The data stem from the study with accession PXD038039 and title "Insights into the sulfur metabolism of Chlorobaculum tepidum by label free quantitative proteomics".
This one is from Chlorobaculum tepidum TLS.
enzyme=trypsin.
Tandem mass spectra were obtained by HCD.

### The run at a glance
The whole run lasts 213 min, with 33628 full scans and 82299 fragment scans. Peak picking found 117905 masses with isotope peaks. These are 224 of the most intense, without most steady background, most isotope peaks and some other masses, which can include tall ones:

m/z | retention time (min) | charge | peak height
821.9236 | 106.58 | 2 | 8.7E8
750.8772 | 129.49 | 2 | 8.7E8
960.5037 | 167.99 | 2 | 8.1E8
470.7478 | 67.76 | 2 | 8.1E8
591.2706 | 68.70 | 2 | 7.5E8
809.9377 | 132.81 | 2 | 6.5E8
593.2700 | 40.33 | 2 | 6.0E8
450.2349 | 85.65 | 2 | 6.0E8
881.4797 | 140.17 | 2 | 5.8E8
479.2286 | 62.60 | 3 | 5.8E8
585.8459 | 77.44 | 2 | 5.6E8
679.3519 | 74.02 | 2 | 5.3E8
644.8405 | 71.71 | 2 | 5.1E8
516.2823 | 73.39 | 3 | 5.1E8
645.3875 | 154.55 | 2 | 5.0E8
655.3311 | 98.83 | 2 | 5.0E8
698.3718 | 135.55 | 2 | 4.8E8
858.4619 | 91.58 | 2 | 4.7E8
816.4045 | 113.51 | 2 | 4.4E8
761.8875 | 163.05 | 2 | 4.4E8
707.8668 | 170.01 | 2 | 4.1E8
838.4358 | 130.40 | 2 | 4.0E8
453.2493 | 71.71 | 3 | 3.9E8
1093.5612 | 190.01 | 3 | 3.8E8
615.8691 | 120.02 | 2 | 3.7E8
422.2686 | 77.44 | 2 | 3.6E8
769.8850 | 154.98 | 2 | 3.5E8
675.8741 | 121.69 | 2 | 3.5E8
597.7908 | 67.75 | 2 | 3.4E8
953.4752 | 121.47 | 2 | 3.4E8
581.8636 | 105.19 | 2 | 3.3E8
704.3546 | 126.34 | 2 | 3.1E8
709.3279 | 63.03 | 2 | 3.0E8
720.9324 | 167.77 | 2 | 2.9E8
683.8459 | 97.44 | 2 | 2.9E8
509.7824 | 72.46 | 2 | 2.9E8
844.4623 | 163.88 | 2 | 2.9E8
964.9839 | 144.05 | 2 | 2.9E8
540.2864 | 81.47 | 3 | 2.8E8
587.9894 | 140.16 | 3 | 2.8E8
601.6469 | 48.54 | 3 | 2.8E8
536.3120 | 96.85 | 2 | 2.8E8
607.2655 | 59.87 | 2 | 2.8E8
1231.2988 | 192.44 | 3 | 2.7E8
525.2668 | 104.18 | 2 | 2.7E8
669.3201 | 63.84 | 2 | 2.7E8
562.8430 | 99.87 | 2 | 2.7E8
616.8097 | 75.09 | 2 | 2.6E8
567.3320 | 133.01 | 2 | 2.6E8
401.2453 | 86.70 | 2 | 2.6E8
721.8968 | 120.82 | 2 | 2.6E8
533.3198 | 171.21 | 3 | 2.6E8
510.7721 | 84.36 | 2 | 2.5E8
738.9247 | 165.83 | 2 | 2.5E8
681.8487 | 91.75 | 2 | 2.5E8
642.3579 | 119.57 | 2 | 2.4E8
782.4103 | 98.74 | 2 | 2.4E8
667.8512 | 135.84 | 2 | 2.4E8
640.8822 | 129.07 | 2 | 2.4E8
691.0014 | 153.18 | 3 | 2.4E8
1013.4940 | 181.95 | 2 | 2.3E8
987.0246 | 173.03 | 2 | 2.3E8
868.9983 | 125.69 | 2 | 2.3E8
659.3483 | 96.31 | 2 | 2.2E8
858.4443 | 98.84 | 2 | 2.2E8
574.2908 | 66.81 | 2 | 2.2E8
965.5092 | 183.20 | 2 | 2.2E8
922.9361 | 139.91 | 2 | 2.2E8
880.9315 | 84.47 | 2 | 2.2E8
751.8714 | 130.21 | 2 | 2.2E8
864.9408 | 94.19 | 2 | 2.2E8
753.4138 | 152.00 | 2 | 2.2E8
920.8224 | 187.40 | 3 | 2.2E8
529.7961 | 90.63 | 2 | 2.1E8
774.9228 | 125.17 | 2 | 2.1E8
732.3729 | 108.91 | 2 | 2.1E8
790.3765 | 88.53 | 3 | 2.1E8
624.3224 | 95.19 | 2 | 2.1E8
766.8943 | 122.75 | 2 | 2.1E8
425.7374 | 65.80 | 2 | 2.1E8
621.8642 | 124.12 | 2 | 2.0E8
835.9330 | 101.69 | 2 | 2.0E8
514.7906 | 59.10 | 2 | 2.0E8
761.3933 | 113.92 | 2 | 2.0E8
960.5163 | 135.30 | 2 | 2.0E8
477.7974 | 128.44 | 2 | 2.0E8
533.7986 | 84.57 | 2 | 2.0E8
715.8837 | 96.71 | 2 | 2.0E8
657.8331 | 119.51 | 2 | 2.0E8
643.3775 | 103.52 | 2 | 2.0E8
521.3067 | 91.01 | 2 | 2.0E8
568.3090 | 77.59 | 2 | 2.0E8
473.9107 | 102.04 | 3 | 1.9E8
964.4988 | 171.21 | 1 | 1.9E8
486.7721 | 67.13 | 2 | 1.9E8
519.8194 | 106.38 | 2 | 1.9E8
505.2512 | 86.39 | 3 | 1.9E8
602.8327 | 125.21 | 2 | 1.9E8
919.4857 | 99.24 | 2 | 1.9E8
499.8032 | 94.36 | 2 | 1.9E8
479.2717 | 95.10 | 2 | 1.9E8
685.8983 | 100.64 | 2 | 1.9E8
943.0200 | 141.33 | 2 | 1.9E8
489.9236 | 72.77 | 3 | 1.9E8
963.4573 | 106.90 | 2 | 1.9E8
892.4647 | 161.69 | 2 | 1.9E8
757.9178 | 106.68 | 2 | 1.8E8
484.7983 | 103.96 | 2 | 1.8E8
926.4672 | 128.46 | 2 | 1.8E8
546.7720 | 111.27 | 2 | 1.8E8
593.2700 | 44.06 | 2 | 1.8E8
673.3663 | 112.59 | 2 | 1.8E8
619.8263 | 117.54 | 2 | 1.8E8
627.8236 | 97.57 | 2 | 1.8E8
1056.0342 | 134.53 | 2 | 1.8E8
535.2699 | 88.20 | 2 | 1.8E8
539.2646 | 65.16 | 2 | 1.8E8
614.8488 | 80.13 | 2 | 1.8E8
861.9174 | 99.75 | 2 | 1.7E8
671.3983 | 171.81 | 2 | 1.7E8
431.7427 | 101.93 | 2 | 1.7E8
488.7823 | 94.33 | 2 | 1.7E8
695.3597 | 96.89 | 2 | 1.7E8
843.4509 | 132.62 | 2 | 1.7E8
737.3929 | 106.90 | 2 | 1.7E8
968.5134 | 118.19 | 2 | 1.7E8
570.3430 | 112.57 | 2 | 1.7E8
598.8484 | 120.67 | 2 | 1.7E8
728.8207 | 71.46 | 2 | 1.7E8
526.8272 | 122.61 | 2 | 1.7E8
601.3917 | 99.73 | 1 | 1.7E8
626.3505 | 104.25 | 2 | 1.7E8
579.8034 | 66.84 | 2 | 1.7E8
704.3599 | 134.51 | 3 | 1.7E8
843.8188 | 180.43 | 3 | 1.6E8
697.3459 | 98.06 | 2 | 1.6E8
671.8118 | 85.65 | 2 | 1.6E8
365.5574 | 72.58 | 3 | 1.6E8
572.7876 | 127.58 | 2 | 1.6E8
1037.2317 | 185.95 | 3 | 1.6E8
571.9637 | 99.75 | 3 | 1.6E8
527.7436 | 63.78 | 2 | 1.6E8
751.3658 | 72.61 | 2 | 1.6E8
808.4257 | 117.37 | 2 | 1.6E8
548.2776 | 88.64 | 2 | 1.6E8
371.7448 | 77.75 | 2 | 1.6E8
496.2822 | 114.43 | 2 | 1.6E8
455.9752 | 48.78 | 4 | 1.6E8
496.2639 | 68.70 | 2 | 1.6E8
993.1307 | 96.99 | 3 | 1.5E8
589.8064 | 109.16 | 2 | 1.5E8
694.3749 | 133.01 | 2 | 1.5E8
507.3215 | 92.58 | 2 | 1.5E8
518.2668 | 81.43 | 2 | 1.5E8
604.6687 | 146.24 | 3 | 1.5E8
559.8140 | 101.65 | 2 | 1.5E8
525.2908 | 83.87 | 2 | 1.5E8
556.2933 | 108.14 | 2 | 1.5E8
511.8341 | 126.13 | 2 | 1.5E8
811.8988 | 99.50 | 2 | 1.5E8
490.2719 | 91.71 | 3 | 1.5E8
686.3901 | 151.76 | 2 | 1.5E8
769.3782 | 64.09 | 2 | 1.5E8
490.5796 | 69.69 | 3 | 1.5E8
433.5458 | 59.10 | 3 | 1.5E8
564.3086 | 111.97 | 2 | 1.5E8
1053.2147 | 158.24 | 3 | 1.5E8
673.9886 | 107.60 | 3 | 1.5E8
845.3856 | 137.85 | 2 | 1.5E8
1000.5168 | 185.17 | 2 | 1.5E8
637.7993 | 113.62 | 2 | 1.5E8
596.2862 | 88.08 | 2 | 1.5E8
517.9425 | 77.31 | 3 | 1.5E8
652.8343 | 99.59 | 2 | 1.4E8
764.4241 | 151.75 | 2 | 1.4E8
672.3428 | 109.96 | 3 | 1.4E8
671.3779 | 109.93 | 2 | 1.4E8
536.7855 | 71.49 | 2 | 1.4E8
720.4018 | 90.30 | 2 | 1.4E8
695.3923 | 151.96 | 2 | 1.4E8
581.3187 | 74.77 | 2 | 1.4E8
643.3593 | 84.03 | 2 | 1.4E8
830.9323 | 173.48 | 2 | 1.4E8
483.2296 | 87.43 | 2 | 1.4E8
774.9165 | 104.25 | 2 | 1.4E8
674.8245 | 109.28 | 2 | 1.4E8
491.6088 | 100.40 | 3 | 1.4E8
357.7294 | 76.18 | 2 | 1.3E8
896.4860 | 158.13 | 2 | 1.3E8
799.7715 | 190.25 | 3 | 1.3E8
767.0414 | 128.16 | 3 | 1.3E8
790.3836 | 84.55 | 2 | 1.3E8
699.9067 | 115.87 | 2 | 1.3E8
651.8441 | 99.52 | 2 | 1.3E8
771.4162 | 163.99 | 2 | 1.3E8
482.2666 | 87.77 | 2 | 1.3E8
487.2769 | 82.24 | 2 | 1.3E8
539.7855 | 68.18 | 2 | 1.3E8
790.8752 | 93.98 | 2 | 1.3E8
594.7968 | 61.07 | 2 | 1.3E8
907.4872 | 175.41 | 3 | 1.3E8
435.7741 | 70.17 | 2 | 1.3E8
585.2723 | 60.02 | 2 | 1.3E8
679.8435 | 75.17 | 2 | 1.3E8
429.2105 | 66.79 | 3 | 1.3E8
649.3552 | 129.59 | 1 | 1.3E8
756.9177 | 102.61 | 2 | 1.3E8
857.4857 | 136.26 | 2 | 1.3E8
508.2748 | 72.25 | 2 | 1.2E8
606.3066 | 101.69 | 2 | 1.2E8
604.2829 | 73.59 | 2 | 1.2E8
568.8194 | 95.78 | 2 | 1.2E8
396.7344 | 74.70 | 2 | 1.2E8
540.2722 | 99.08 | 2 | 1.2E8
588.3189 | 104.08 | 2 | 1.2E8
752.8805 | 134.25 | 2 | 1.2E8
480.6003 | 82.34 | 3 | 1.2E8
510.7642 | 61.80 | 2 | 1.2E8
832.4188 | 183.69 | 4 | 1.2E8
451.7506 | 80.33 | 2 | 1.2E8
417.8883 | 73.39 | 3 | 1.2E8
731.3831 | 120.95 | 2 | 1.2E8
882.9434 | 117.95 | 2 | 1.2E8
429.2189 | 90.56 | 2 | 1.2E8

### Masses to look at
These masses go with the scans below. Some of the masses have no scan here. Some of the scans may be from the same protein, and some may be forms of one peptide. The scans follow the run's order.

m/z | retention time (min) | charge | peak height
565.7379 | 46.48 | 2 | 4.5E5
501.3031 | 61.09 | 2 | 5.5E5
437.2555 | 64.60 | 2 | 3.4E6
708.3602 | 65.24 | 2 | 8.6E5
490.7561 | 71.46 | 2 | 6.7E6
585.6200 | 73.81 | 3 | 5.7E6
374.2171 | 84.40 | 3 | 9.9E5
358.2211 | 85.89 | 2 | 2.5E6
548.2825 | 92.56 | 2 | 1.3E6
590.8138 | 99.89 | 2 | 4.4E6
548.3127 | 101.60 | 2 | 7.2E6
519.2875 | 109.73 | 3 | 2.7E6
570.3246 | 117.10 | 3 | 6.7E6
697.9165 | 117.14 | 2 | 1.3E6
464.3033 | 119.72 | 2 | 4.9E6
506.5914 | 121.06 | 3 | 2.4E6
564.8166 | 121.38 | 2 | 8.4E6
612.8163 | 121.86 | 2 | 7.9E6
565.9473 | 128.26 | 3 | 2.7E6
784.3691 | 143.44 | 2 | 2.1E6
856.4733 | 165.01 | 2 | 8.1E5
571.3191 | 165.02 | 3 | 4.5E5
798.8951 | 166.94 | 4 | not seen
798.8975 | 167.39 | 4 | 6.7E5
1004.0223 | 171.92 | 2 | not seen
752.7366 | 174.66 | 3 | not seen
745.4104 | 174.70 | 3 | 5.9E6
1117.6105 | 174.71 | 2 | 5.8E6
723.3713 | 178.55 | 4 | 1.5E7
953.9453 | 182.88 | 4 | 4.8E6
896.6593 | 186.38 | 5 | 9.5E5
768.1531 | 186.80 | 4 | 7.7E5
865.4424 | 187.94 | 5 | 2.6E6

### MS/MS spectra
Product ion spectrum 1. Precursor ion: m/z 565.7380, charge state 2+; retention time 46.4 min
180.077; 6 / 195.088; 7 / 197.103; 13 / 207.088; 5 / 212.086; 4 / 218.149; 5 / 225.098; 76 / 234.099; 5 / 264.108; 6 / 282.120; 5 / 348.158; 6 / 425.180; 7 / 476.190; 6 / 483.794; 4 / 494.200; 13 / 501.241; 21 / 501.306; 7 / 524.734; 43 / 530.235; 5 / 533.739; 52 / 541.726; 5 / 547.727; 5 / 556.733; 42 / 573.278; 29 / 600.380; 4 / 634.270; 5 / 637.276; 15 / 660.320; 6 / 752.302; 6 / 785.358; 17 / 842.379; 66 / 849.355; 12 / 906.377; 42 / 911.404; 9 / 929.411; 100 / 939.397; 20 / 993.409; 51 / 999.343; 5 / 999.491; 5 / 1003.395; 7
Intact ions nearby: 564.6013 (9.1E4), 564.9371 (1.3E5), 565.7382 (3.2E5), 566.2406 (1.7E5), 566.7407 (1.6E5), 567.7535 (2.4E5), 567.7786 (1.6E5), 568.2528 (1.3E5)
Annotated peaks: y4 = 637.276; y5 = 752.302; y6 = 849.355; y6(2+) = 425.180; y7 = 906.377; y8 = 993.409; b2 = 225.098; b3 = 282.120; b5 = 494.200; y4-CH4SO = 573.278; y6-CH4SO = 785.358; y7-CH4SO = 842.379; y8-CH4SO = 929.411; b2-H2O = 207.088; b3-H2O = 264.108; b5-H2O = 476.190; a2 = 197.103; precursor-CH4SO(2+) = 533.739; precursor-H2O(2+) = 556.733
Possible identities:
1) HSGPDWM[Oxidation]ER (confidence 99%)
From: Oxidoreductase, FAD-binding (CT1139, Q8KDB5)

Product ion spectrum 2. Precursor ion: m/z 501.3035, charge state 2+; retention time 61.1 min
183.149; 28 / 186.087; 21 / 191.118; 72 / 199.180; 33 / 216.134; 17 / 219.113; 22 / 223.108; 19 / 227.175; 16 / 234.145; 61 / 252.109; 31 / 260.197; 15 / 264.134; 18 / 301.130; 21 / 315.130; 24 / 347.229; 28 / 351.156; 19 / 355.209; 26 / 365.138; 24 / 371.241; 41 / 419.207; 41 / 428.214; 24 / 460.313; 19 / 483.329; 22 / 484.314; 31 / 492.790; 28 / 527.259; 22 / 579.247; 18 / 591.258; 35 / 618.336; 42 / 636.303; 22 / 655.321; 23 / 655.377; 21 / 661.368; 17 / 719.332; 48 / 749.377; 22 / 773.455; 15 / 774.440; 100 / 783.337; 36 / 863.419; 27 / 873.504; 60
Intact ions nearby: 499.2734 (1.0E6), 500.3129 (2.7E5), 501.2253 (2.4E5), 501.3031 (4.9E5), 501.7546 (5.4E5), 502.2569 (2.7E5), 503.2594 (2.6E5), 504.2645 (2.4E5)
Annotated peaks: y2 = 234.145; y3 = 347.229; y4 = 460.313; y7 = 774.440; y8 = 873.504; b6 = 655.377; y2-H2O = 216.134; precursor-NH3(2+) = 492.790; internal NAE = 315.130; internal NAEI = 428.214
Possible identities:
1) KVNAEILSK (confidence 99%)
From: Phosphate import ATP-binding protein PstB (pstB, Q8KDZ5)

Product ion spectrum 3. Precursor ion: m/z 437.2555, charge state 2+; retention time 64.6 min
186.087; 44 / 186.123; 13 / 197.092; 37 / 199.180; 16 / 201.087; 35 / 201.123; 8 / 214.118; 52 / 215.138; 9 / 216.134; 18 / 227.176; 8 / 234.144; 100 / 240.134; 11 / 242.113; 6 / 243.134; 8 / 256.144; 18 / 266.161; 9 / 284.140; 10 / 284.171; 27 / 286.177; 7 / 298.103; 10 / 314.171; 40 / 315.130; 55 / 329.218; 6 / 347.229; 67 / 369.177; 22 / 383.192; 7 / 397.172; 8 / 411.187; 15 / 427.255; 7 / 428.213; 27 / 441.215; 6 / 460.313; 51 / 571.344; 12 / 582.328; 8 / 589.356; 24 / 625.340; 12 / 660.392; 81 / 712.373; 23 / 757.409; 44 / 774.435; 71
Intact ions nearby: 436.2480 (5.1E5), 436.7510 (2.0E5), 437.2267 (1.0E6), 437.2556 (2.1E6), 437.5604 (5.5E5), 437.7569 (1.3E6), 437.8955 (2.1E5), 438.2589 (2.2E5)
Against scan 2, this peptide measures about 128.10 Da lighter. Shared peaks include that scan's y2, y3, y4 and y7.
Annotated peaks: y2 = 234.144; y3 = 347.229; y4 = 460.313; y5 = 589.356; y6 = 660.392; y7 = 774.435; b2 = 214.118; y2-H2O = 216.134; y3-H2O = 329.218; y5-H2O = 571.344; y5-H2O(2+) = 286.177; y7-NH3 = 757.409; b2-NH3 = 197.092; b4-NH3 = 397.172; a2 = 186.123; internal NA = 186.087; internal IL-CO = 199.180; internal AE = 201.087; internal LS = 201.123; internal EI-CO = 215.138; internal IL = 227.176; internal EI = 243.134; internal AEI = 314.171; internal NAE = 315.130; internal AEIL = 427.255; internal NAEI = 428.213
Possible identities:
1) VNAEILSK (confidence 99%)
From: Phosphate import ATP-binding protein PstB (pstB, Q8KDZ5)

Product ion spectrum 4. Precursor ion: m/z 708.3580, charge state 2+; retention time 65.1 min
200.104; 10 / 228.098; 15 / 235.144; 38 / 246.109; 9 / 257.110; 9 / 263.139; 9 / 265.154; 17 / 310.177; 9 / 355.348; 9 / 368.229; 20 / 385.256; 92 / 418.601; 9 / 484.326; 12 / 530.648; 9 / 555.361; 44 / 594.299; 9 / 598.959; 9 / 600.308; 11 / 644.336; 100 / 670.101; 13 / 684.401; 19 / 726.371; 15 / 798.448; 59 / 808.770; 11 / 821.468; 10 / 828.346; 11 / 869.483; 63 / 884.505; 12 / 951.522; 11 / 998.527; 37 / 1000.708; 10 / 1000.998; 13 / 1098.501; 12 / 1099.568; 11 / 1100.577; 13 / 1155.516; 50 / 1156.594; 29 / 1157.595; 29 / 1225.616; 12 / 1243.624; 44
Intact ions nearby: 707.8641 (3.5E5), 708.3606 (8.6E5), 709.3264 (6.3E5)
Annotated peaks: y3 = 385.256; y4 = 484.326; y5 = 555.361; y6 = 684.401; y7 = 798.448; y8 = 869.483; y9 = 998.527; y10 = 1099.568; y11 = 1156.594; y12 = 1243.624; y3-NH3 = 368.229; y12-H2O = 1225.616; internal SGT-H2O = 228.098; internal SGT = 246.109; y10 13C = 1100.577; y11 13C = 1157.595
Possible identities:
1) TASGTEANEAVPLR (confidence 99%)
From: Fe/B12 periplasmic-binding domain-containing protein (CT0413, Q8KFB4)

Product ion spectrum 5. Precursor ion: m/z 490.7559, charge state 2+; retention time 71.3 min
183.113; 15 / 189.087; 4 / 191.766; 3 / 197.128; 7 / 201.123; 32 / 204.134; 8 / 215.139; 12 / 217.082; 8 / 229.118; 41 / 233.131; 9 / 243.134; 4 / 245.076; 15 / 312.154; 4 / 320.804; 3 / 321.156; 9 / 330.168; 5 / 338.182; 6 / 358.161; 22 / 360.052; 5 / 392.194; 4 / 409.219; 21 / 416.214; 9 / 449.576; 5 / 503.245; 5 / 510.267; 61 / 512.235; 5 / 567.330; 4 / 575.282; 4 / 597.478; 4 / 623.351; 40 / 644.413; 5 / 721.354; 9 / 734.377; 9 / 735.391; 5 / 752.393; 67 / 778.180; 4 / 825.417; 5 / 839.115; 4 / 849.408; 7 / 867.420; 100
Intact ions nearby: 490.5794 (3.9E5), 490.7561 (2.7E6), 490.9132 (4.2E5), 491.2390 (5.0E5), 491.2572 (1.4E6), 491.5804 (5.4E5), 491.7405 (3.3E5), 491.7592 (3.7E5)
Annotated peaks: y2 = 338.182; y3 = 409.219; y4 = 510.267; y5 = 623.351; y6 = 752.393; y7 = 867.420; b2 = 229.118; b3 = 358.161; y2-NH3 = 321.156; y3-NH3 = 392.194; y6-H2O = 734.377; y7-H2O = 849.408; a2 = 201.123; a3 = 330.168; internal LT-H2O = 197.128; internal LT = 215.139; internal DE-CO = 217.082; internal EL = 243.134; internal DE = 245.076
Possible identities:
1) IDELTAYR (confidence 99%)
From: Oxidoreductase, FAD-binding (CT1139, Q8KDB5)

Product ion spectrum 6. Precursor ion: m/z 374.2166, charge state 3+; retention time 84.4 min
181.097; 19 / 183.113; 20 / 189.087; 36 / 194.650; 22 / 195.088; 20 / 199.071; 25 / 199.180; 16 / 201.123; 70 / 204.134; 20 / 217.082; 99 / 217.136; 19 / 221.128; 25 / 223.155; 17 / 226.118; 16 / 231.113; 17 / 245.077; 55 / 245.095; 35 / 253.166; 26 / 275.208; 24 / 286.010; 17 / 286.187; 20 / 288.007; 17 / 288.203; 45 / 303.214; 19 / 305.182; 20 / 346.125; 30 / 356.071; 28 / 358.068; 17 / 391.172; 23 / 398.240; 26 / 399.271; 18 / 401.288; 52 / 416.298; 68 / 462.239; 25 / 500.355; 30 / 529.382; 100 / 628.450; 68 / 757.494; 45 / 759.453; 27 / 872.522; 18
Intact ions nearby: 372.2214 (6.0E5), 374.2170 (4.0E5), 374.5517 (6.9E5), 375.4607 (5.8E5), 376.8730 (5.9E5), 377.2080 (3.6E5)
Annotated peaks: y2 = 303.214; y3 = 416.298; y4 = 529.382; y5 = 628.450; y6 = 757.494; y7 = 872.522; y2-NH3 = 286.187; y3-NH3 = 399.271; b2-H2O = 231.113; a2 = 221.128; internal TDE = 346.125
Possible identities:
1) FTDEVLLRK (confidence 99%)
From: Phosphate import ATP-binding protein PstB (pstB, Q8KDZ5)

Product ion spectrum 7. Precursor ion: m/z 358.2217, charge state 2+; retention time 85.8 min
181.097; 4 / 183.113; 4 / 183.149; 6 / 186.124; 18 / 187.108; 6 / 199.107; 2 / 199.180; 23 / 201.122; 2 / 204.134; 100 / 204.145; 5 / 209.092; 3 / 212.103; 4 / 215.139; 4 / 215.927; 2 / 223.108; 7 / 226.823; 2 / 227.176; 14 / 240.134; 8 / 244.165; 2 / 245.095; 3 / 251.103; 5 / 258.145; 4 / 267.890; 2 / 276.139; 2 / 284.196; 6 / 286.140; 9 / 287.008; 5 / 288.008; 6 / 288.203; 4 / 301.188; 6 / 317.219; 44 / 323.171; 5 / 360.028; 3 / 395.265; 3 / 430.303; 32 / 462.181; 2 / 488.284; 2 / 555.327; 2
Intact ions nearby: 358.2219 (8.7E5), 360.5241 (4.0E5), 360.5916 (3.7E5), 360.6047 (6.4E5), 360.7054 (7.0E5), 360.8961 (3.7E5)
Annotated peaks: y2 = 204.134; y3 = 317.219; y4 = 430.303; b3 = 286.140; y2-H2O = 186.124; y2-NH3 = 187.108; a3 = 258.145; internal LL-CO = 199.180; internal LL = 227.176; internal GLL = 284.196
Possible identities:
1) DGLLLGK (confidence 80%)
From: PASTA domain-containing protein (CT1205, Q8KD50), if the peptide is right

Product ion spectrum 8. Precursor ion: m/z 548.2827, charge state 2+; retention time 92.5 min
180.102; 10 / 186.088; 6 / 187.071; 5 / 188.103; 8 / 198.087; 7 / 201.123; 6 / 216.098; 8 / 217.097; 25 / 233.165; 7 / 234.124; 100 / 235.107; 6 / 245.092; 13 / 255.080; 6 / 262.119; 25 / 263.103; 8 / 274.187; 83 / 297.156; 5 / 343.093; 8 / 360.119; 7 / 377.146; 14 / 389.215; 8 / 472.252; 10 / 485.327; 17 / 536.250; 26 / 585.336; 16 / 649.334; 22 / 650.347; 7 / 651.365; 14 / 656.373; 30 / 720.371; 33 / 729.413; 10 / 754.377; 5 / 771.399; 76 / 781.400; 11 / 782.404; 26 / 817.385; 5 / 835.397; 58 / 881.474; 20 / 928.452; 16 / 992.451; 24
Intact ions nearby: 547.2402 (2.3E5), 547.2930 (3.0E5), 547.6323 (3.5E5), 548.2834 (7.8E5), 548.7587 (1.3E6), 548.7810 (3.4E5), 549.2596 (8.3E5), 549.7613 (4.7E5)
Annotated peaks: y6 = 781.400; b2 = 216.098; b2-H2O = 198.087; b3-H2O = 297.156; a2 = 188.103
Possible identities:
1) NTVMFSQIR (confidence 55%)
From: Oxidoreductase, FAD-binding (CT1139, Q8KDB5), if the peptide is right
Probable co-eluting peptide: NFDALM[Oxidation]DVR [z=2] - b2 = 262.119; y2 = 274.187; b3 = 377.146; y3 = 389.215; y4 = 536.250; y5 = 649.334; y6 = 720.371; y7 = 835.397

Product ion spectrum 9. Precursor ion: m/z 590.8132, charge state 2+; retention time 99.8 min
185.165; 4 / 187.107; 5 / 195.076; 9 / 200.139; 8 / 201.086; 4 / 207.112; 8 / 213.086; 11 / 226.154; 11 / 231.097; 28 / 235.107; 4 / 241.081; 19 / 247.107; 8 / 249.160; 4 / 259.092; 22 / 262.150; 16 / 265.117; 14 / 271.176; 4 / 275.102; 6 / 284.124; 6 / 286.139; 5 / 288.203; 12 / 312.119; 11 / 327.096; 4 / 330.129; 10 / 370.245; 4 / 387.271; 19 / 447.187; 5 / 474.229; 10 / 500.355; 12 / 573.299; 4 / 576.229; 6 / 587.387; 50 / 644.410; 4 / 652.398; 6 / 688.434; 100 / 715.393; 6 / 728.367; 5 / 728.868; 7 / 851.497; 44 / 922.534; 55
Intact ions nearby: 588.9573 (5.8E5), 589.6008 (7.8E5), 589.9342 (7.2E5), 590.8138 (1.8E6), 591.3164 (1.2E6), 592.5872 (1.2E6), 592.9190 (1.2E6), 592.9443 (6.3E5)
Annotated peaks: y2 = 288.203; y3 = 387.271; y4 = 500.355; y5 = 587.387; y6 = 688.434; y7 = 851.497; y8 = 922.534; b2 = 259.092; b3 = 330.129; y2-NH3 = 271.176; y3-NH3 = 370.245; b2-H2O = 241.081; b3-H2O = 312.119; b5-H2O = 576.229; a2 = 231.097; internal EA = 201.086; internal AY-CO = 207.112; internal AY = 235.107; internal YT-H2O = 247.107; internal YT = 265.117
Possible identities:
1) EEAYTSIVLR (confidence 99%)
From: Oxidoreductase, FAD-binding (CT1139, Q8KDB5)

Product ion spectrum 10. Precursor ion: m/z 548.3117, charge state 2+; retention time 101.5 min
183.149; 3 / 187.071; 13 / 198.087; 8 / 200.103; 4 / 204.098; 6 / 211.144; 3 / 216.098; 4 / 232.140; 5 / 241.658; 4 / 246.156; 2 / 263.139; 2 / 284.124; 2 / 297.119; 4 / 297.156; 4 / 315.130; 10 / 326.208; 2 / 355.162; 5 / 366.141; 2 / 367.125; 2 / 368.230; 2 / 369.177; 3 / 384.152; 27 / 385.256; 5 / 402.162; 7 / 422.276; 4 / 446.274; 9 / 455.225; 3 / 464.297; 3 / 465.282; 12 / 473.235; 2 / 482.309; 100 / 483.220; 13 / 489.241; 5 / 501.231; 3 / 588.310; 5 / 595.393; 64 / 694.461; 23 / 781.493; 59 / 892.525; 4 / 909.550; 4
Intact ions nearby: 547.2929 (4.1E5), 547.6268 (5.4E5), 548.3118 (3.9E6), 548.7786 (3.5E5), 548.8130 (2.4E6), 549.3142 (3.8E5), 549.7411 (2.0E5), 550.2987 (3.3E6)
Annotated peaks: y3 = 385.256; y4 = 482.309; y5 = 595.393; y6 = 694.461; y7 = 781.493; y8 = 909.550; b2 = 187.071; b3 = 315.130; b4 = 402.162; b5 = 501.231; y3-NH3 = 368.230; y4-H2O = 464.297; y4-NH3 = 465.282; y8-NH3 = 892.525; y8-H2O(2+) = 446.274; b3-H2O = 297.119; b4-H2O = 384.152; b5-H2O = 483.220; a5 = 473.235; internal IP-CO = 183.149; internal QS-H2O = 198.087; internal AQ = 200.103; internal IP = 211.144; internal QS = 216.098
Possible identities:
1) DAQSVIPPLR (confidence 99%)
From: Oxidoreductase, FAD-binding (CT1139, Q8KDB5)

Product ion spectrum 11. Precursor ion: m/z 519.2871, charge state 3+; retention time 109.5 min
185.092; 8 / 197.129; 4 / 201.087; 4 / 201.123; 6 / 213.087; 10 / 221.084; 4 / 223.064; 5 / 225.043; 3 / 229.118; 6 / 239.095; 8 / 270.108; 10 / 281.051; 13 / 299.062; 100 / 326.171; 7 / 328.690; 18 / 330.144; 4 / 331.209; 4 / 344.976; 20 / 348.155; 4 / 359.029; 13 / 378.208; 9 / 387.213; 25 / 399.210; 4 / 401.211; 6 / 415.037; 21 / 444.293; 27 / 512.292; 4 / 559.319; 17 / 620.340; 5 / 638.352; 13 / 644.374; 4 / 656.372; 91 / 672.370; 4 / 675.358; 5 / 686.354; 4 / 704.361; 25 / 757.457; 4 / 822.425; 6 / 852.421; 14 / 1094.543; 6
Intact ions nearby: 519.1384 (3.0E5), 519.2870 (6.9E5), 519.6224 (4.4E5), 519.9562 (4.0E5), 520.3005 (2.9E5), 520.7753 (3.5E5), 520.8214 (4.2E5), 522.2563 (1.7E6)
Annotated peaks: y3 = 331.209; y4 = 444.293; y5 = 559.319; y6 = 656.372; y6(2+) = 328.690; b2 = 229.118; b6 = 704.361; b7(2+) = 401.211; b6-H2O = 686.354; b10-H2O = 1094.543; a2 = 201.123; internal PS = 185.092; internal PV = 197.129; internal PD = 213.087; internal PDL = 326.171; internal PSY-H2O = 330.144; internal PSY = 348.155
Possible identities:
1) LDKPSYPVPDLVGR (confidence 99%)
From: PASTA domain-containing protein (CT1205, Q8KD50)

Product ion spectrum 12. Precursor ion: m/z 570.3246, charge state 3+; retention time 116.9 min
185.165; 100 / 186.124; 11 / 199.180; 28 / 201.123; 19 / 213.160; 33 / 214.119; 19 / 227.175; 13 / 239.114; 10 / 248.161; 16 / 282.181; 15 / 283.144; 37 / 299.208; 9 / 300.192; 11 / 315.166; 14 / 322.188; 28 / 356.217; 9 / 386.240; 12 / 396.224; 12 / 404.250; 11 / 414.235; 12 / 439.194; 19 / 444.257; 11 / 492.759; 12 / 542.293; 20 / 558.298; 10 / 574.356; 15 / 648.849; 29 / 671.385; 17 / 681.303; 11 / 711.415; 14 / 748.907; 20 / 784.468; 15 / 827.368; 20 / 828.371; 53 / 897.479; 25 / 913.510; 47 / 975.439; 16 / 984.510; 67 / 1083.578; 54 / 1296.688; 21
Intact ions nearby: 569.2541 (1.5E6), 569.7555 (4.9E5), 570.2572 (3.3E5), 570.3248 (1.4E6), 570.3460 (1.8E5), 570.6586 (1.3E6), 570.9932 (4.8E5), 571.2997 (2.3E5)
Annotated peaks: y2 = 248.161; y4 = 404.250; y6 = 574.356; y7 = 711.415; y9 = 897.479; y10 = 984.510; y10(2+) = 492.759; y11 = 1083.578; y11(2+) = 542.293; y14 = 1296.688; y14(2+) = 648.849; y16(2+) = 748.907; b2 = 213.160; b3 = 300.192; y4-H2O = 386.240; b3-H2O = 282.181; a2 = 185.165; internal IS = 201.123; internal GGV = 214.119; internal SLGG = 315.166
Possible identities:
1) VISLGGVVSGEHGIGVTK (confidence 99%)
From: Oxidoreductase, FAD-binding (CT1139, Q8KDB5)

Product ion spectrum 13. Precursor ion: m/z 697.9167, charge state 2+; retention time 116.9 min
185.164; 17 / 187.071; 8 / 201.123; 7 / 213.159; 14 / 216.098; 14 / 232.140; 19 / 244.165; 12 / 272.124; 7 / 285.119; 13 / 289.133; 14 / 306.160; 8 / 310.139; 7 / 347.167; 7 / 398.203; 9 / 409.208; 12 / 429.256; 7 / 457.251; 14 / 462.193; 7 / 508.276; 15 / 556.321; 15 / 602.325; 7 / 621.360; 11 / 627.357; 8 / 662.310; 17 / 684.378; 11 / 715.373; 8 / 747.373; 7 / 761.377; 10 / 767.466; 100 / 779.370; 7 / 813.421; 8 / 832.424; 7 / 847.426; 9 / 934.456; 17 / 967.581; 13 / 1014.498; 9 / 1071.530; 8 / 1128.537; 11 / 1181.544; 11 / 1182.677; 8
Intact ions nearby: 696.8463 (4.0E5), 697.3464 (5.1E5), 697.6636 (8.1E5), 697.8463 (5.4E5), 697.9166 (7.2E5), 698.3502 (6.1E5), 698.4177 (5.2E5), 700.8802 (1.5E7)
Annotated peaks: y7 = 767.466; y9 = 967.581; y11 = 1182.677; b2 = 213.159; a2 = 185.164; internal PPD = 310.139; internal PPDV = 409.208; internal PPDVV = 508.276; internal PPDVVL = 621.360
Possible identities:
1) VLSQSIPPDVVLK (confidence 90%)
From: PASTA domain-containing protein (CT1205, Q8KD50)
Probable co-eluting peptide: RSNVVAGESGGITQHIGAYEVSLDDGR [z=4] - y2 = 232.140; y3 = 347.167; b4 = 457.251; y4 = 462.193; b5 = 556.321; b6 = 627.357; y6 = 662.310; b7 = 684.378; y7 = 761.377; b8 = 813.421; b11 = 1014.498; y11 = 1181.544

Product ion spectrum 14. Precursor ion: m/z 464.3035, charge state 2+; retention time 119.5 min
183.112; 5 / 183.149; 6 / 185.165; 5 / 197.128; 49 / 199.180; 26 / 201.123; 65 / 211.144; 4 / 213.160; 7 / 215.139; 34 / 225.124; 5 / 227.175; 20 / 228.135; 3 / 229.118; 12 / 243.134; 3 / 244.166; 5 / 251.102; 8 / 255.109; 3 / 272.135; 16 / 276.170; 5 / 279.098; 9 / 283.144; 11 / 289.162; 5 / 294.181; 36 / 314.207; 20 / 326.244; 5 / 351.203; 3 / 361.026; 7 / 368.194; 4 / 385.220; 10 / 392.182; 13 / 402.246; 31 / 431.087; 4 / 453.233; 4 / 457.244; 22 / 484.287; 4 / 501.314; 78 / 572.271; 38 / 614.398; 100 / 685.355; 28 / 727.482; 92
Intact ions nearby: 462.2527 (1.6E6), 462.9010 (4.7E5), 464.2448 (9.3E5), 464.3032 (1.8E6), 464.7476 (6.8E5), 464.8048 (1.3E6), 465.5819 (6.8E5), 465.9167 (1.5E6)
Annotated peaks: y2 = 289.162; y3 = 402.246; y4 = 501.314; y5 = 614.398; y6 = 727.482; b2 = 201.123; b3 = 314.207; y2-NH3 = 272.135; y3-NH3 = 385.220; y4-NH3 = 484.287; b2-H2O = 183.112; internal LV-CO = 185.165; internal II-CO = 199.180; internal LV = 213.160; internal II = 227.175; internal LN = 228.135; internal ILV = 326.244
Possible identities:
1) SIILVLNR (confidence 99%)
From: PASTA domain-containing protein (CT1205, Q8KD50)

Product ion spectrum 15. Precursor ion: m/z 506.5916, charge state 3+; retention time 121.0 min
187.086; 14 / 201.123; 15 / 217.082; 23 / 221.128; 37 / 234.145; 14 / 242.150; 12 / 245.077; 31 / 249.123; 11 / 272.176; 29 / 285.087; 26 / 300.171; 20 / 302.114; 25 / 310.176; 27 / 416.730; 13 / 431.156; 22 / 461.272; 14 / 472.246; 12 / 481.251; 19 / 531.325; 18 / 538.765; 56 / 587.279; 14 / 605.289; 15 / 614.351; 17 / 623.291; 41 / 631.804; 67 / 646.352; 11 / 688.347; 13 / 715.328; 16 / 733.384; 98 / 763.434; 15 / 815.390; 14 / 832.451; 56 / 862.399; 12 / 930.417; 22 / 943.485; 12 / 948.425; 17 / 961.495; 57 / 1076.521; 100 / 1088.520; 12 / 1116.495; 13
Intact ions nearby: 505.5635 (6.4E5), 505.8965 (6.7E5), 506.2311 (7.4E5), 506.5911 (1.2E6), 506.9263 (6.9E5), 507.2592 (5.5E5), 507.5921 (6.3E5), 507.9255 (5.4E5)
Annotated peaks: y4 = 531.325; y5 = 646.352; y6 = 733.384; y7 = 832.451; y7(2+) = 416.730; y8 = 961.495; y8(2+) = 481.251; y9 = 1076.521; y9(2+) = 538.765; y10(2+) = 631.804; y11(2+) = 688.347; y8-H2O = 943.485; y8-H2O(2+) = 472.246; y10-NH3(2+) = 623.291; internal DE-CO = 217.082; internal DE = 245.077; internal LW-CO = 272.176; internal LW = 300.171; internal WD = 302.114; internal WDE = 431.156
Possible identities:
1) AALWDEVSDRLDK (confidence 99%)
From: Phosphate import ATP-binding protein PstB (pstB, Q8KDZ5)

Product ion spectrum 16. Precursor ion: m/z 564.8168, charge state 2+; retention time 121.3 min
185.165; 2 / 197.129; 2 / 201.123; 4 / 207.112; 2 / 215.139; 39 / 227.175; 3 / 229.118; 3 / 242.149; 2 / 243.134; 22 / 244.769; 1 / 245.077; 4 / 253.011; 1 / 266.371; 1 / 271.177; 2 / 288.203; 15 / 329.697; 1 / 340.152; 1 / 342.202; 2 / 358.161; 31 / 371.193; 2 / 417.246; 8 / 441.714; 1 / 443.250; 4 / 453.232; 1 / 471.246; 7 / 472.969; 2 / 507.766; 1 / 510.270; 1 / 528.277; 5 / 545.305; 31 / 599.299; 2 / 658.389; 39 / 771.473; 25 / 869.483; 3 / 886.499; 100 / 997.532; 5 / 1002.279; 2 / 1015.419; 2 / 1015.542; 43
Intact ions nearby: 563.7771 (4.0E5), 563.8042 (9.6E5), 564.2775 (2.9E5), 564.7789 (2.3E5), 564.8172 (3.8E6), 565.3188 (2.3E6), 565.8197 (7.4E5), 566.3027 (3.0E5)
Annotated peaks: y2 = 288.203; y3 = 417.246; y4 = 545.305; y5 = 658.389; y5(2+) = 329.697; y6 = 771.473; y7 = 886.499; y8 = 1015.542; b2 = 243.134; b3 = 358.161; b4 = 471.246; y2-NH3 = 271.177; y4-NH3 = 528.277; y8-H2O = 997.532; b3-H2O = 340.152; b4-H2O = 453.232; a2 = 215.139; a4 = 443.250; internal DL-CO = 201.123; internal LI = 227.175; internal DL = 229.118; internal IQ = 242.149; internal ED = 245.077; internal DLI = 342.202; internal IQE = 371.193
Possible identities:
1) IEDLIQELR (confidence 99%)
From: Phosphate import ATP-binding protein PstB (pstB, Q8KDZ5)

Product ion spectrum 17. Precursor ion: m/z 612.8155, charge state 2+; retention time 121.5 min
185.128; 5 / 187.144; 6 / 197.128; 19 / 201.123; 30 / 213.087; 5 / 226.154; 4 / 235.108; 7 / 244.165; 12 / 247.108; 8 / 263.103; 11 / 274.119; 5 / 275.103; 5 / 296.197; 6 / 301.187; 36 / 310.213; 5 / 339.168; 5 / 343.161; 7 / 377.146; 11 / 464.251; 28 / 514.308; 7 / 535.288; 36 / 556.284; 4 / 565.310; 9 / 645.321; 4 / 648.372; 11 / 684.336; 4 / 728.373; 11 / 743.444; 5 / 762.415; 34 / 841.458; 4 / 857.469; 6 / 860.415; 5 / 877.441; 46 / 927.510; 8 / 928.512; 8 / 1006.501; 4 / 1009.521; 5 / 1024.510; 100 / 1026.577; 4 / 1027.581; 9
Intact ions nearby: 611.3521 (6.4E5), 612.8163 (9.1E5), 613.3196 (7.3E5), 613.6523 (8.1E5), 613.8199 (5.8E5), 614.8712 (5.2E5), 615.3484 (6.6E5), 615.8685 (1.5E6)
Annotated peaks: y2 = 244.165; y3 = 301.187; y4 = 464.251; y5 = 535.288; y6 = 648.372; y7 = 762.415; y8 = 877.441; y9 = 1024.510; b2 = 201.123; y2-H2O = 226.154; y8-NH3 = 860.415; y9-H2O = 1006.501; internal IA = 185.128; internal AY = 235.108; internal FD = 263.103; internal DNI = 343.161; internal FDN = 377.146
Possible identities:
1) SIFDNIAYGPK (confidence 99%)
From: Phosphate import ATP-binding protein PstB (pstB, Q8KDZ5)
Probable co-eluting peptide: STTKEHLEALYSVGFR [z=3] - y5 = 565.310; b6 = 684.336; y6 = 728.373; y7 = 841.458

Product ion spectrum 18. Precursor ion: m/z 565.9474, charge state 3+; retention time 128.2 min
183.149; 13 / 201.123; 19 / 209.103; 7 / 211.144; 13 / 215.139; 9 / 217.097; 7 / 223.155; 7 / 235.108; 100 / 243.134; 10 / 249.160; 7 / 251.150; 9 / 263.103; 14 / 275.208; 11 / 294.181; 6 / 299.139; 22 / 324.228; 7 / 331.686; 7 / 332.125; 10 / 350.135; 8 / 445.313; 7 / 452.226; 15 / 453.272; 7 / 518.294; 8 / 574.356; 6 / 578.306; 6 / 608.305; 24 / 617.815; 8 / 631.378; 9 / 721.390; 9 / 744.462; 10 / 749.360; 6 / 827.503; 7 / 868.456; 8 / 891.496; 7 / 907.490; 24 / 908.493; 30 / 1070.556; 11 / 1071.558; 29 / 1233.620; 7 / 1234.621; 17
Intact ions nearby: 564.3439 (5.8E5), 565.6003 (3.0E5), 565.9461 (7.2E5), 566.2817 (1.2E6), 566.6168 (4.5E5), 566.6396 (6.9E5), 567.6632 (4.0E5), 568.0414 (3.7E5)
Annotated peaks: y2 = 275.208; y4 = 445.313; y5 = 574.356; y8 = 907.490; y9 = 1070.556; y10 = 1233.620; b2 = 263.103; b3 = 350.135; y10-H2O(2+) = 608.305; b3-H2O = 332.125; a2 = 235.108; internal SI = 201.123
Possible identities:
1) DFSIYYGEFEAVKK (confidence 99%)
From: Phosphate import ATP-binding protein PstB (pstB, Q8KDZ5)

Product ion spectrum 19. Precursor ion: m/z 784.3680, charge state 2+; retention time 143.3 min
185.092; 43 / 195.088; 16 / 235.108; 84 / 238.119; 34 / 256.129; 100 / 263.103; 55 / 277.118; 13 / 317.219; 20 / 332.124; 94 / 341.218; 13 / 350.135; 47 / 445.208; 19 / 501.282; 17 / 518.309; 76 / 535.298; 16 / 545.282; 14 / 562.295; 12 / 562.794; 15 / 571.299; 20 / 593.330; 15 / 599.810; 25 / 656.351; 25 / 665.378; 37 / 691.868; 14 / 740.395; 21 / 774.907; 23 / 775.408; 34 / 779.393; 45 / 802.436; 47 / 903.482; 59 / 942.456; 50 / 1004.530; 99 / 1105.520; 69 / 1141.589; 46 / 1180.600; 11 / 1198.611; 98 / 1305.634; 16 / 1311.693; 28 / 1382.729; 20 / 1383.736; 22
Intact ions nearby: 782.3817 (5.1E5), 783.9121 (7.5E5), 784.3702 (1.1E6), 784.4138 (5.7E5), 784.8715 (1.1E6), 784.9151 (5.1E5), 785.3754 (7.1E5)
Compared with scan 18, this peptide measures about 128.10 Da lighter. Recurring here: scan 18's b2 and b3. Shifted by that mass: scan 18's y4 to 317.219 (y3 here), y8 to 779.393 (y7 here), y9 to 942.456 (y8 here), y10 to 1105.520 (y9 here).
Annotated peaks: y3 = 317.219; y5 = 593.330; y7 = 779.393; y8 = 942.456; y9 = 1105.520; y11 = 1305.634; b2 = 263.103; b3 = 350.135; b3-H2O = 332.124; b4-H2O = 445.208; a2 = 235.108
Possible identities:
1) DFSIYYGEFEAVK (confidence 99%)
From: Phosphate import ATP-binding protein PstB (pstB, Q8KDZ5)

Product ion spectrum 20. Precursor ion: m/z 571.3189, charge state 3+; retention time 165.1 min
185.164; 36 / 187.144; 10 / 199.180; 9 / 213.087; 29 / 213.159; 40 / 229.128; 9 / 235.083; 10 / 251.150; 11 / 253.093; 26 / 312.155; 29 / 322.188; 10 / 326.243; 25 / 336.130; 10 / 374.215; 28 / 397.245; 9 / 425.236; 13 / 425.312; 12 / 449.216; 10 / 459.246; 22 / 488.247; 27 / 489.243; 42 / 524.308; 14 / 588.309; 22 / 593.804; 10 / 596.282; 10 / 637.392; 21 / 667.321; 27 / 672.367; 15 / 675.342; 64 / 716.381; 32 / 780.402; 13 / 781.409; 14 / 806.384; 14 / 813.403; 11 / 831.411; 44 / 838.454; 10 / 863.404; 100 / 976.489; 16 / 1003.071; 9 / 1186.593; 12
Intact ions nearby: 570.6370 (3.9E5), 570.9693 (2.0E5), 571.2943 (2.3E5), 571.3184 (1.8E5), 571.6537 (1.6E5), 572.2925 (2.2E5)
Annotated peaks: y3 = 374.215; y4 = 489.243; y5 = 588.309; y6 = 675.342; y7 = 806.384; y8 = 863.404; y9 = 976.489; b2 = 213.159; b3 = 326.243; b4 = 425.312; b6 = 637.392; y2-NH3 = 229.128; a2 = 185.164; internal PD = 213.087; internal VPD = 312.155; internal IVPD = 425.236
Possible identities:
1) LVIVPDVLGMSVDQAR (confidence 99%)
From: PASTA domain-containing protein (CT1205, Q8KD50)

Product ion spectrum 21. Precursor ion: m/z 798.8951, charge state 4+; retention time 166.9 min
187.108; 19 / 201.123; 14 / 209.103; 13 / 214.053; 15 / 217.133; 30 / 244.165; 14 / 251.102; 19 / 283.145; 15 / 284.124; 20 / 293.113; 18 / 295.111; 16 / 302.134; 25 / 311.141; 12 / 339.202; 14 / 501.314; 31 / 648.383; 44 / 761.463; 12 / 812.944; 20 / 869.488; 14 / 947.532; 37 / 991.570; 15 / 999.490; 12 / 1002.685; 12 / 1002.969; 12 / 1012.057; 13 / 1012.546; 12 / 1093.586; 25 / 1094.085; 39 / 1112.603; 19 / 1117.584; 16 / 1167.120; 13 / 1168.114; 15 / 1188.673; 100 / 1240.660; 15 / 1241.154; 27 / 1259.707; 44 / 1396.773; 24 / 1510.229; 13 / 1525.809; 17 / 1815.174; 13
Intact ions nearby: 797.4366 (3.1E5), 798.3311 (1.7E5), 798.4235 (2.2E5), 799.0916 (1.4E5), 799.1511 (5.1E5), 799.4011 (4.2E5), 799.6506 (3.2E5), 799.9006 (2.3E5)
Annotated peaks: y2 = 244.165; y4 = 501.314; y5 = 648.383; y6 = 761.463; y10 = 1188.673; y11 = 1259.707; y12 = 1396.773; y13 = 1525.809; y14(2+) = 812.944; y15(2+) = 869.488; y17(2+) = 947.532; y18(2+) = 1012.057; y19(2+) = 1093.586; y20(2+) = 1167.120; y21(2+) = 1240.660; b2 = 187.108; b3 = 302.134; b3-H2O = 284.124; internal HA = 209.103; internal FY-CO = 283.145; internal YE = 293.113; internal M[Oxidation]F = 295.111; internal FY = 311.141; y19(2+) 13C = 1094.085; y21(2+) 13C = 1241.154
Possible identities:
1) VSDYTM[Oxidation]FFYEGVLVEHAPTTQLFTRPK (confidence 99%)
From: Phosphate import ATP-binding protein PstB (pstB, Q8KDZ5)

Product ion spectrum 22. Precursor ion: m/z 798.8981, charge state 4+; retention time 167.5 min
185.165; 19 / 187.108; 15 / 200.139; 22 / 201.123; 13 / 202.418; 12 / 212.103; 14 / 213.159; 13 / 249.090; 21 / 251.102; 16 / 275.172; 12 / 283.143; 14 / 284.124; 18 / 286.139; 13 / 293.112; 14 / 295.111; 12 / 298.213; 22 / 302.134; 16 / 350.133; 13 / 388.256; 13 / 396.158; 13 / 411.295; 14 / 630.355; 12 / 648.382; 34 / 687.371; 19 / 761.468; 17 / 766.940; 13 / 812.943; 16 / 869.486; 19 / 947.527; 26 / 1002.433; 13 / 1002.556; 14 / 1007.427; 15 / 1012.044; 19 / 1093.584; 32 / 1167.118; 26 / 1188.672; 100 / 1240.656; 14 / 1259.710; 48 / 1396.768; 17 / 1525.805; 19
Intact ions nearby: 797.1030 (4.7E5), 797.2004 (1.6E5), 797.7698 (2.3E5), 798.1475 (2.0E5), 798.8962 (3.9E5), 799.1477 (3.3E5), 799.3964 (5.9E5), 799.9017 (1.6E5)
Same precursor as scan 21. Recurring here: that scan's y13, y14(2+), y15(2+), y17(2+), y18(2+), y19(2+), y20(2+) and y21(2+).
Annotated peaks: y5 = 648.382; y6 = 761.468; y10 = 1188.672; y11 = 1259.710; y11(2+) = 630.355; y12 = 1396.768; y13 = 1525.805; y14(2+) = 812.943; y15(2+) = 869.486; y17(2+) = 947.527; y18(2+) = 1012.044; y19(2+) = 1093.584; y20(2+) = 1167.118; y21(2+) = 1240.656; b2 = 187.108; b3 = 302.134; b3-H2O = 284.124; internal VL-CO = 185.165; internal VL = 213.159; internal TM[Oxidation] = 249.090; internal EGV = 286.139; internal YE = 293.112; internal M[Oxidation]F = 295.111; internal YEG = 350.133; internal TM[Oxidation]F = 396.158
Possible identities:
1) VSDYTM[Oxidation]FFYEGVLVEHAPTTQLFTRPK (confidence 99%)
From: Phosphate import ATP-binding protein PstB (pstB, Q8KDZ5)

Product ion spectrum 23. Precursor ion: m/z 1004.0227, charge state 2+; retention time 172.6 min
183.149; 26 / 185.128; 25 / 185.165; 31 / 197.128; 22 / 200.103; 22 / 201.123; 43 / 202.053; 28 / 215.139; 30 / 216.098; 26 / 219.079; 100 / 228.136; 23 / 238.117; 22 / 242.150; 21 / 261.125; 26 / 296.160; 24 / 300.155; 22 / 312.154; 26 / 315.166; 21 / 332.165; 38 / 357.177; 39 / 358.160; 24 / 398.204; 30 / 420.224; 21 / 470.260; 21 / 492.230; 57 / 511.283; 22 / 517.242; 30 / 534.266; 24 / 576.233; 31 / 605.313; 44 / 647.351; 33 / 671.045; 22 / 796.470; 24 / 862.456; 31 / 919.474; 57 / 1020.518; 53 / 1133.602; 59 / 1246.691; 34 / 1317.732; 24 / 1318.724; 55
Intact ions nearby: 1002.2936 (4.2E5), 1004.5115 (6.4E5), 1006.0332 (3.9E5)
Annotated peaks: no assignments
Possible identities: unidentified
Seems to contain ions of: AM[Oxidation]LEDIAILTGGTVISEEK [z=2] - b2 = 219.079; b3 = 332.165; y4 = 492.230; b5 = 576.233; y5 = 605.313; y8 = 862.456; y9 = 919.474; y10 = 1020.518; y11 = 1133.602; y12 = 1246.691; y13 = 1317.732

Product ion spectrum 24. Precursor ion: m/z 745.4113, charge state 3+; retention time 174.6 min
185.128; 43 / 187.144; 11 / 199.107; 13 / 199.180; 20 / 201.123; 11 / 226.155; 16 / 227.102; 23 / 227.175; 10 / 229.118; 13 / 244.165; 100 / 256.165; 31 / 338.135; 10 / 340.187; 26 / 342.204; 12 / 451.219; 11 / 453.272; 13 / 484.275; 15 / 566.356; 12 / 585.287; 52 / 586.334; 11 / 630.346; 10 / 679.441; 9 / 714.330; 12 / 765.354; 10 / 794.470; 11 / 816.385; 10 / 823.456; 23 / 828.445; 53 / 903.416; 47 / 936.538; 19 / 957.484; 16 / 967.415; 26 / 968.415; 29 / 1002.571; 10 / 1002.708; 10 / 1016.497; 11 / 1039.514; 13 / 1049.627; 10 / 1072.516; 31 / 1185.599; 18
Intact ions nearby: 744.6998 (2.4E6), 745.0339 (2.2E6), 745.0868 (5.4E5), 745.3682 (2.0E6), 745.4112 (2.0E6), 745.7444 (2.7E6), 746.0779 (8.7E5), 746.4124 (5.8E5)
Annotated peaks: y2 = 244.165; y6 = 630.346; y8 = 828.445; y9 = 957.484; y10 = 1072.516; y11 = 1185.599; b2 = 185.128; b3 = 256.165; b5 = 484.275; b8 = 823.456; b9 = 936.538; b10 = 1049.627; y2-H2O = 226.155; internal PT = 199.107; internal IL-CO = 199.180; internal VE-CO = 201.123; internal EP = 227.102; internal IL = 227.175; internal VE = 229.118; internal PEI = 340.187; internal LLD = 342.204; internal PEIL = 453.272; internal PEILL = 566.356; internal PTSALD = 585.287; internal PEILLL = 679.441
Possible identities:
1) ALAVEPEILLLDEPTSALDPK (confidence 99%)
From: Phosphate import ATP-binding protein PstB (pstB, Q8KDZ5)

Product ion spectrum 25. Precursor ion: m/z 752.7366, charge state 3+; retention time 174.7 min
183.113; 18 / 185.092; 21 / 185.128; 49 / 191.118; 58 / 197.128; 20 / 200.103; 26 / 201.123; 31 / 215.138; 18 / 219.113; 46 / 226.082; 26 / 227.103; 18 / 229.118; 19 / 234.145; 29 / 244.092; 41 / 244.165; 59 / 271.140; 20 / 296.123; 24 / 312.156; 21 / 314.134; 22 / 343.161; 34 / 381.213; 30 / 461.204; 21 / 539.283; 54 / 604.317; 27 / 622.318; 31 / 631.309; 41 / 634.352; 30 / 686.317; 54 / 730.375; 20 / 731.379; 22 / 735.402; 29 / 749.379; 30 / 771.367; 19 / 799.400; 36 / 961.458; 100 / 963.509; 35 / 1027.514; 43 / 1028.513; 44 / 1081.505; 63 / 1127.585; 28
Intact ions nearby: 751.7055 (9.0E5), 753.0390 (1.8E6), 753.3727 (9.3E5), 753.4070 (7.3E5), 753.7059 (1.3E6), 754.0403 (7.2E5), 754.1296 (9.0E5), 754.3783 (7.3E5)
Annotated peaks: no assignments
Possible identities: no confident match

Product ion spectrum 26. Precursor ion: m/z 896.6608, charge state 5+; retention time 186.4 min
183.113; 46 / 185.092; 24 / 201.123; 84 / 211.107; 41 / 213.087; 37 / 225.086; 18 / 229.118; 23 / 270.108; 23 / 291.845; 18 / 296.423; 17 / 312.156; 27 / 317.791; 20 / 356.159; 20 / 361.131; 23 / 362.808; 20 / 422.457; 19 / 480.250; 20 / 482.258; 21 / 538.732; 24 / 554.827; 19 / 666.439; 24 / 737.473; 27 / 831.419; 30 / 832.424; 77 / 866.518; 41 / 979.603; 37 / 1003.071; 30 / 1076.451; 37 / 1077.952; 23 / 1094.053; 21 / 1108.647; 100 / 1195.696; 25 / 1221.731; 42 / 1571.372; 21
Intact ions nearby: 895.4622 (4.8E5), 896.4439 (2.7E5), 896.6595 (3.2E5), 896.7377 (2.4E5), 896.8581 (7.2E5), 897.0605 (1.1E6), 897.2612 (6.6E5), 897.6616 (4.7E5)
Annotated peaks: y5 = 666.439; y6 = 737.473; y7 = 866.518; y8 = 979.603; y9 = 1108.647; y9(2+) = 554.827; y10 = 1221.731; b2 = 229.118; b2-H2O = 211.107; a2 = 201.123; internal PS = 185.092; internal DP = 213.087; internal PDG = 270.108; internal VDP = 312.156
Possible identities:
1) EVDPDGIMNPGKLEDYEALNHIFTPSFNLLELEAHILKR as its M+1 isotope (confidence 55%)
From: Oxidoreductase, FAD-binding (CT1139, Q8KDB5), if the peptide is right

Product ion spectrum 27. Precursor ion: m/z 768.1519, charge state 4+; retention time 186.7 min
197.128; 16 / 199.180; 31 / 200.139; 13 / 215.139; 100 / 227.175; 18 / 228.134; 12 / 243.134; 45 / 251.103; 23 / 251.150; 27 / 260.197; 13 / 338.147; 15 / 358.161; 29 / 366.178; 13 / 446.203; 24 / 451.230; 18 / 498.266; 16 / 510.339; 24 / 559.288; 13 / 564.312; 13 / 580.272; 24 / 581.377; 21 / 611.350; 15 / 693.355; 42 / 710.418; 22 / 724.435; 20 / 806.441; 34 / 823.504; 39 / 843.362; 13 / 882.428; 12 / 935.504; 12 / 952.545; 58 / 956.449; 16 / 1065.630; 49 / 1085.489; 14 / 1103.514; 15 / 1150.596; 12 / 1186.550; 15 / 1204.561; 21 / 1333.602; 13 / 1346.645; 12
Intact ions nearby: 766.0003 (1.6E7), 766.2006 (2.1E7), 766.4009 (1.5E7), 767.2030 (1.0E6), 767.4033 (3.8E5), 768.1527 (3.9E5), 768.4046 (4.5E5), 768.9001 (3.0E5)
Annotated peaks: y2 = 260.197; y4 = 510.339; y5 = 581.377; y6 = 710.418; y7 = 823.504; y8 = 952.545; y9 = 1065.630; b2 = 243.134; b3 = 358.161; b9 = 1085.489; a2 = 215.139; internal LL-CO = 199.180; internal LN-CO = 200.139; internal LL = 227.175; internal LN = 228.134; internal HI = 251.150; internal EAH = 338.147; internal PSFN = 446.203; internal LEAH = 451.230; internal PSFNL = 559.288
Possible identities:
1) LEDYEALNHIFTPSFNLLELEAHILK (confidence 90%)
From: Oxidoreductase, FAD-binding (CT1139, Q8KDB5)

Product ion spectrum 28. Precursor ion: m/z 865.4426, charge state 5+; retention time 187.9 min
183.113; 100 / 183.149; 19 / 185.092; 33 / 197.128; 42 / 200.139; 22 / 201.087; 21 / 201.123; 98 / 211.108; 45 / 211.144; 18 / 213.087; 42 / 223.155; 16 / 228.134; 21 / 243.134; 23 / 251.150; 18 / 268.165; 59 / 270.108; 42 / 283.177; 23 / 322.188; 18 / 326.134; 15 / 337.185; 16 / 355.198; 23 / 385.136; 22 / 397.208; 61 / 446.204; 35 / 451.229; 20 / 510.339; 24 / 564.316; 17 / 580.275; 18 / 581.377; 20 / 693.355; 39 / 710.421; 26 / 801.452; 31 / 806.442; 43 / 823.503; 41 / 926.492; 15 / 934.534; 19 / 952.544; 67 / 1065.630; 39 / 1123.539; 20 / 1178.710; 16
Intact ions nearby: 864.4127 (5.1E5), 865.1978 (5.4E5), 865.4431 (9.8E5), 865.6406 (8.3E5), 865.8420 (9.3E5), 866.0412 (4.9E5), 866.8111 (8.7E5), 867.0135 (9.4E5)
Annotated peaks: y4 = 510.339; y5 = 581.377; y6 = 710.421; y7 = 823.503; y8 = 952.544; y9 = 1065.630; y10 = 1178.710; y8-H2O = 934.534; b2-H2O = 211.108; b3-H2O = 326.134; a2 = 201.123; internal PDG = 270.108; internal PGK = 283.177; internal AHI = 322.188; internal DPDG = 385.136; internal PSFN = 446.204; internal LEAH = 451.229
Possible identities:
1) EVDPDGIMNPGKLEDYEALNHIFTPSFNLLELEAHILK as its M+1 isotope (confidence 55%)
From: Oxidoreductase, FAD-binding (CT1139, Q8KDB5), if the peptide is right

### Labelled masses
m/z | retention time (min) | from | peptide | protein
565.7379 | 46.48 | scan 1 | HSGPDWM[Oxidation]ER | Oxidoreductase, FAD-binding (Q8KDB5)
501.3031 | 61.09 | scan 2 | KVNAEILSK | pstB
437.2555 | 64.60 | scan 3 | VNAEILSK | pstB
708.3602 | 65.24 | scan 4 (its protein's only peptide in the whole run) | TASGTEANEAVPLR | Fe/B12 periplasmic-binding domain-containing protein (Q8KFB4) (rests on one peptide)
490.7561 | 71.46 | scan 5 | IDELTAYR | Oxidoreductase, FAD-binding (Q8KDB5)
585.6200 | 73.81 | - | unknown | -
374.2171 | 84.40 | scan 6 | FTDEVLLRK | pstB
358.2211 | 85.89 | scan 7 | DGLLLGK (uncertain) | PASTA domain-containing protein (Q8KD50), if the peptide is right
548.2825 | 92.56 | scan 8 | NTVMFSQIR (uncertain) | Oxidoreductase, FAD-binding (Q8KDB5), if the peptide is right
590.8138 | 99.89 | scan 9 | EEAYTSIVLR | Oxidoreductase, FAD-binding (Q8KDB5)
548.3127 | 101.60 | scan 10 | DAQSVIPPLR | Oxidoreductase, FAD-binding (Q8KDB5)
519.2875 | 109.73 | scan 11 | LDKPSYPVPDLVGR | PASTA domain-containing protein (Q8KD50)
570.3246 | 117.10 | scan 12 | VISLGGVVSGEHGIGVTK | Oxidoreductase, FAD-binding (Q8KDB5)
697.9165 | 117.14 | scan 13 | VLSQSIPPDVVLK | PASTA domain-containing protein (Q8KD50)
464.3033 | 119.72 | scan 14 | SIILVLNR | PASTA domain-containing protein (Q8KD50)
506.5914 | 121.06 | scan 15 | AALWDEVSDRLDK | pstB
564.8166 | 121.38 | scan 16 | IEDLIQELR | pstB
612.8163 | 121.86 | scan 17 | SIFDNIAYGPK | pstB
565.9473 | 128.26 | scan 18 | DFSIYYGEFEAVKK | pstB
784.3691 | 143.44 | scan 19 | DFSIYYGEFEAVK | pstB
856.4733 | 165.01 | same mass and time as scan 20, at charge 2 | LVIVPDVLGMSVDQAR | PASTA domain-containing protein (Q8KD50)
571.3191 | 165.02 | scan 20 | LVIVPDVLGMSVDQAR | PASTA domain-containing protein (Q8KD50)
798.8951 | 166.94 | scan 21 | VSDYTM[Oxidation]FFYEGVLVEHAPTTQLFTRPK | pstB
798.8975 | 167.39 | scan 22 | VSDYTM[Oxidation]FFYEGVLVEHAPTTQLFTRPK | pstB
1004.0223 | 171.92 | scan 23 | unknown | -
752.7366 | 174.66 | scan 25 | unknown | -
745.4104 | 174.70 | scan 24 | ALAVEPEILLLDEPTSALDPK | pstB
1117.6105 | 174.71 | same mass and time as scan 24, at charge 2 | ALAVEPEILLLDEPTSALDPK | pstB
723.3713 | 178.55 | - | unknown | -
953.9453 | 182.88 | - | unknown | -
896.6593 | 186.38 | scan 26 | EVDPDGIMNPGKLEDYEALNHIFTPSFNLLELEAHILKR as its M+1 isotope (uncertain) | Oxidoreductase, FAD-binding (Q8KDB5), if the peptide is right
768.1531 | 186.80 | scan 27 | LEDYEALNHIFTPSFNLLELEAHILK | Oxidoreductase, FAD-binding (Q8KDB5)
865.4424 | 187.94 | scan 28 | EVDPDGIMNPGKLEDYEALNHIFTPSFNLLELEAHILK as its M+1 isotope (uncertain) | Oxidoreductase, FAD-binding (Q8KDB5), if the peptide is right

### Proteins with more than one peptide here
- Scans 1, 5, 9, 10, 12 and 27: 6 peptides of Oxidoreductase, FAD-binding (CT1139, Q8KDB5). These scans cover residues 632-649, 658-665, 679-704, 864-873, 962-971 and 1139-1147 of its 1160 residues. Scans 8, 26 and 28 may belong here too.
- Scans 2, 3, 6, 15, 16, 17, 18, 19, 21, 22 and 24: 10 peptides of Phosphate import ATP-binding protein PstB (pstB, Q8KDZ5). These scans cover residues 44-65, 112-120, 135-145, 166-178, 196-216, 221-229 and 247-273 of its 286 residues.
- Scans 11, 13, 14 and 20: 4 peptides of PASTA domain-containing protein (CT1205, Q8KD50). These scans cover residues 107-128, 161-173 and 194-209 of its 261 residues. Scan 7 may belong here too.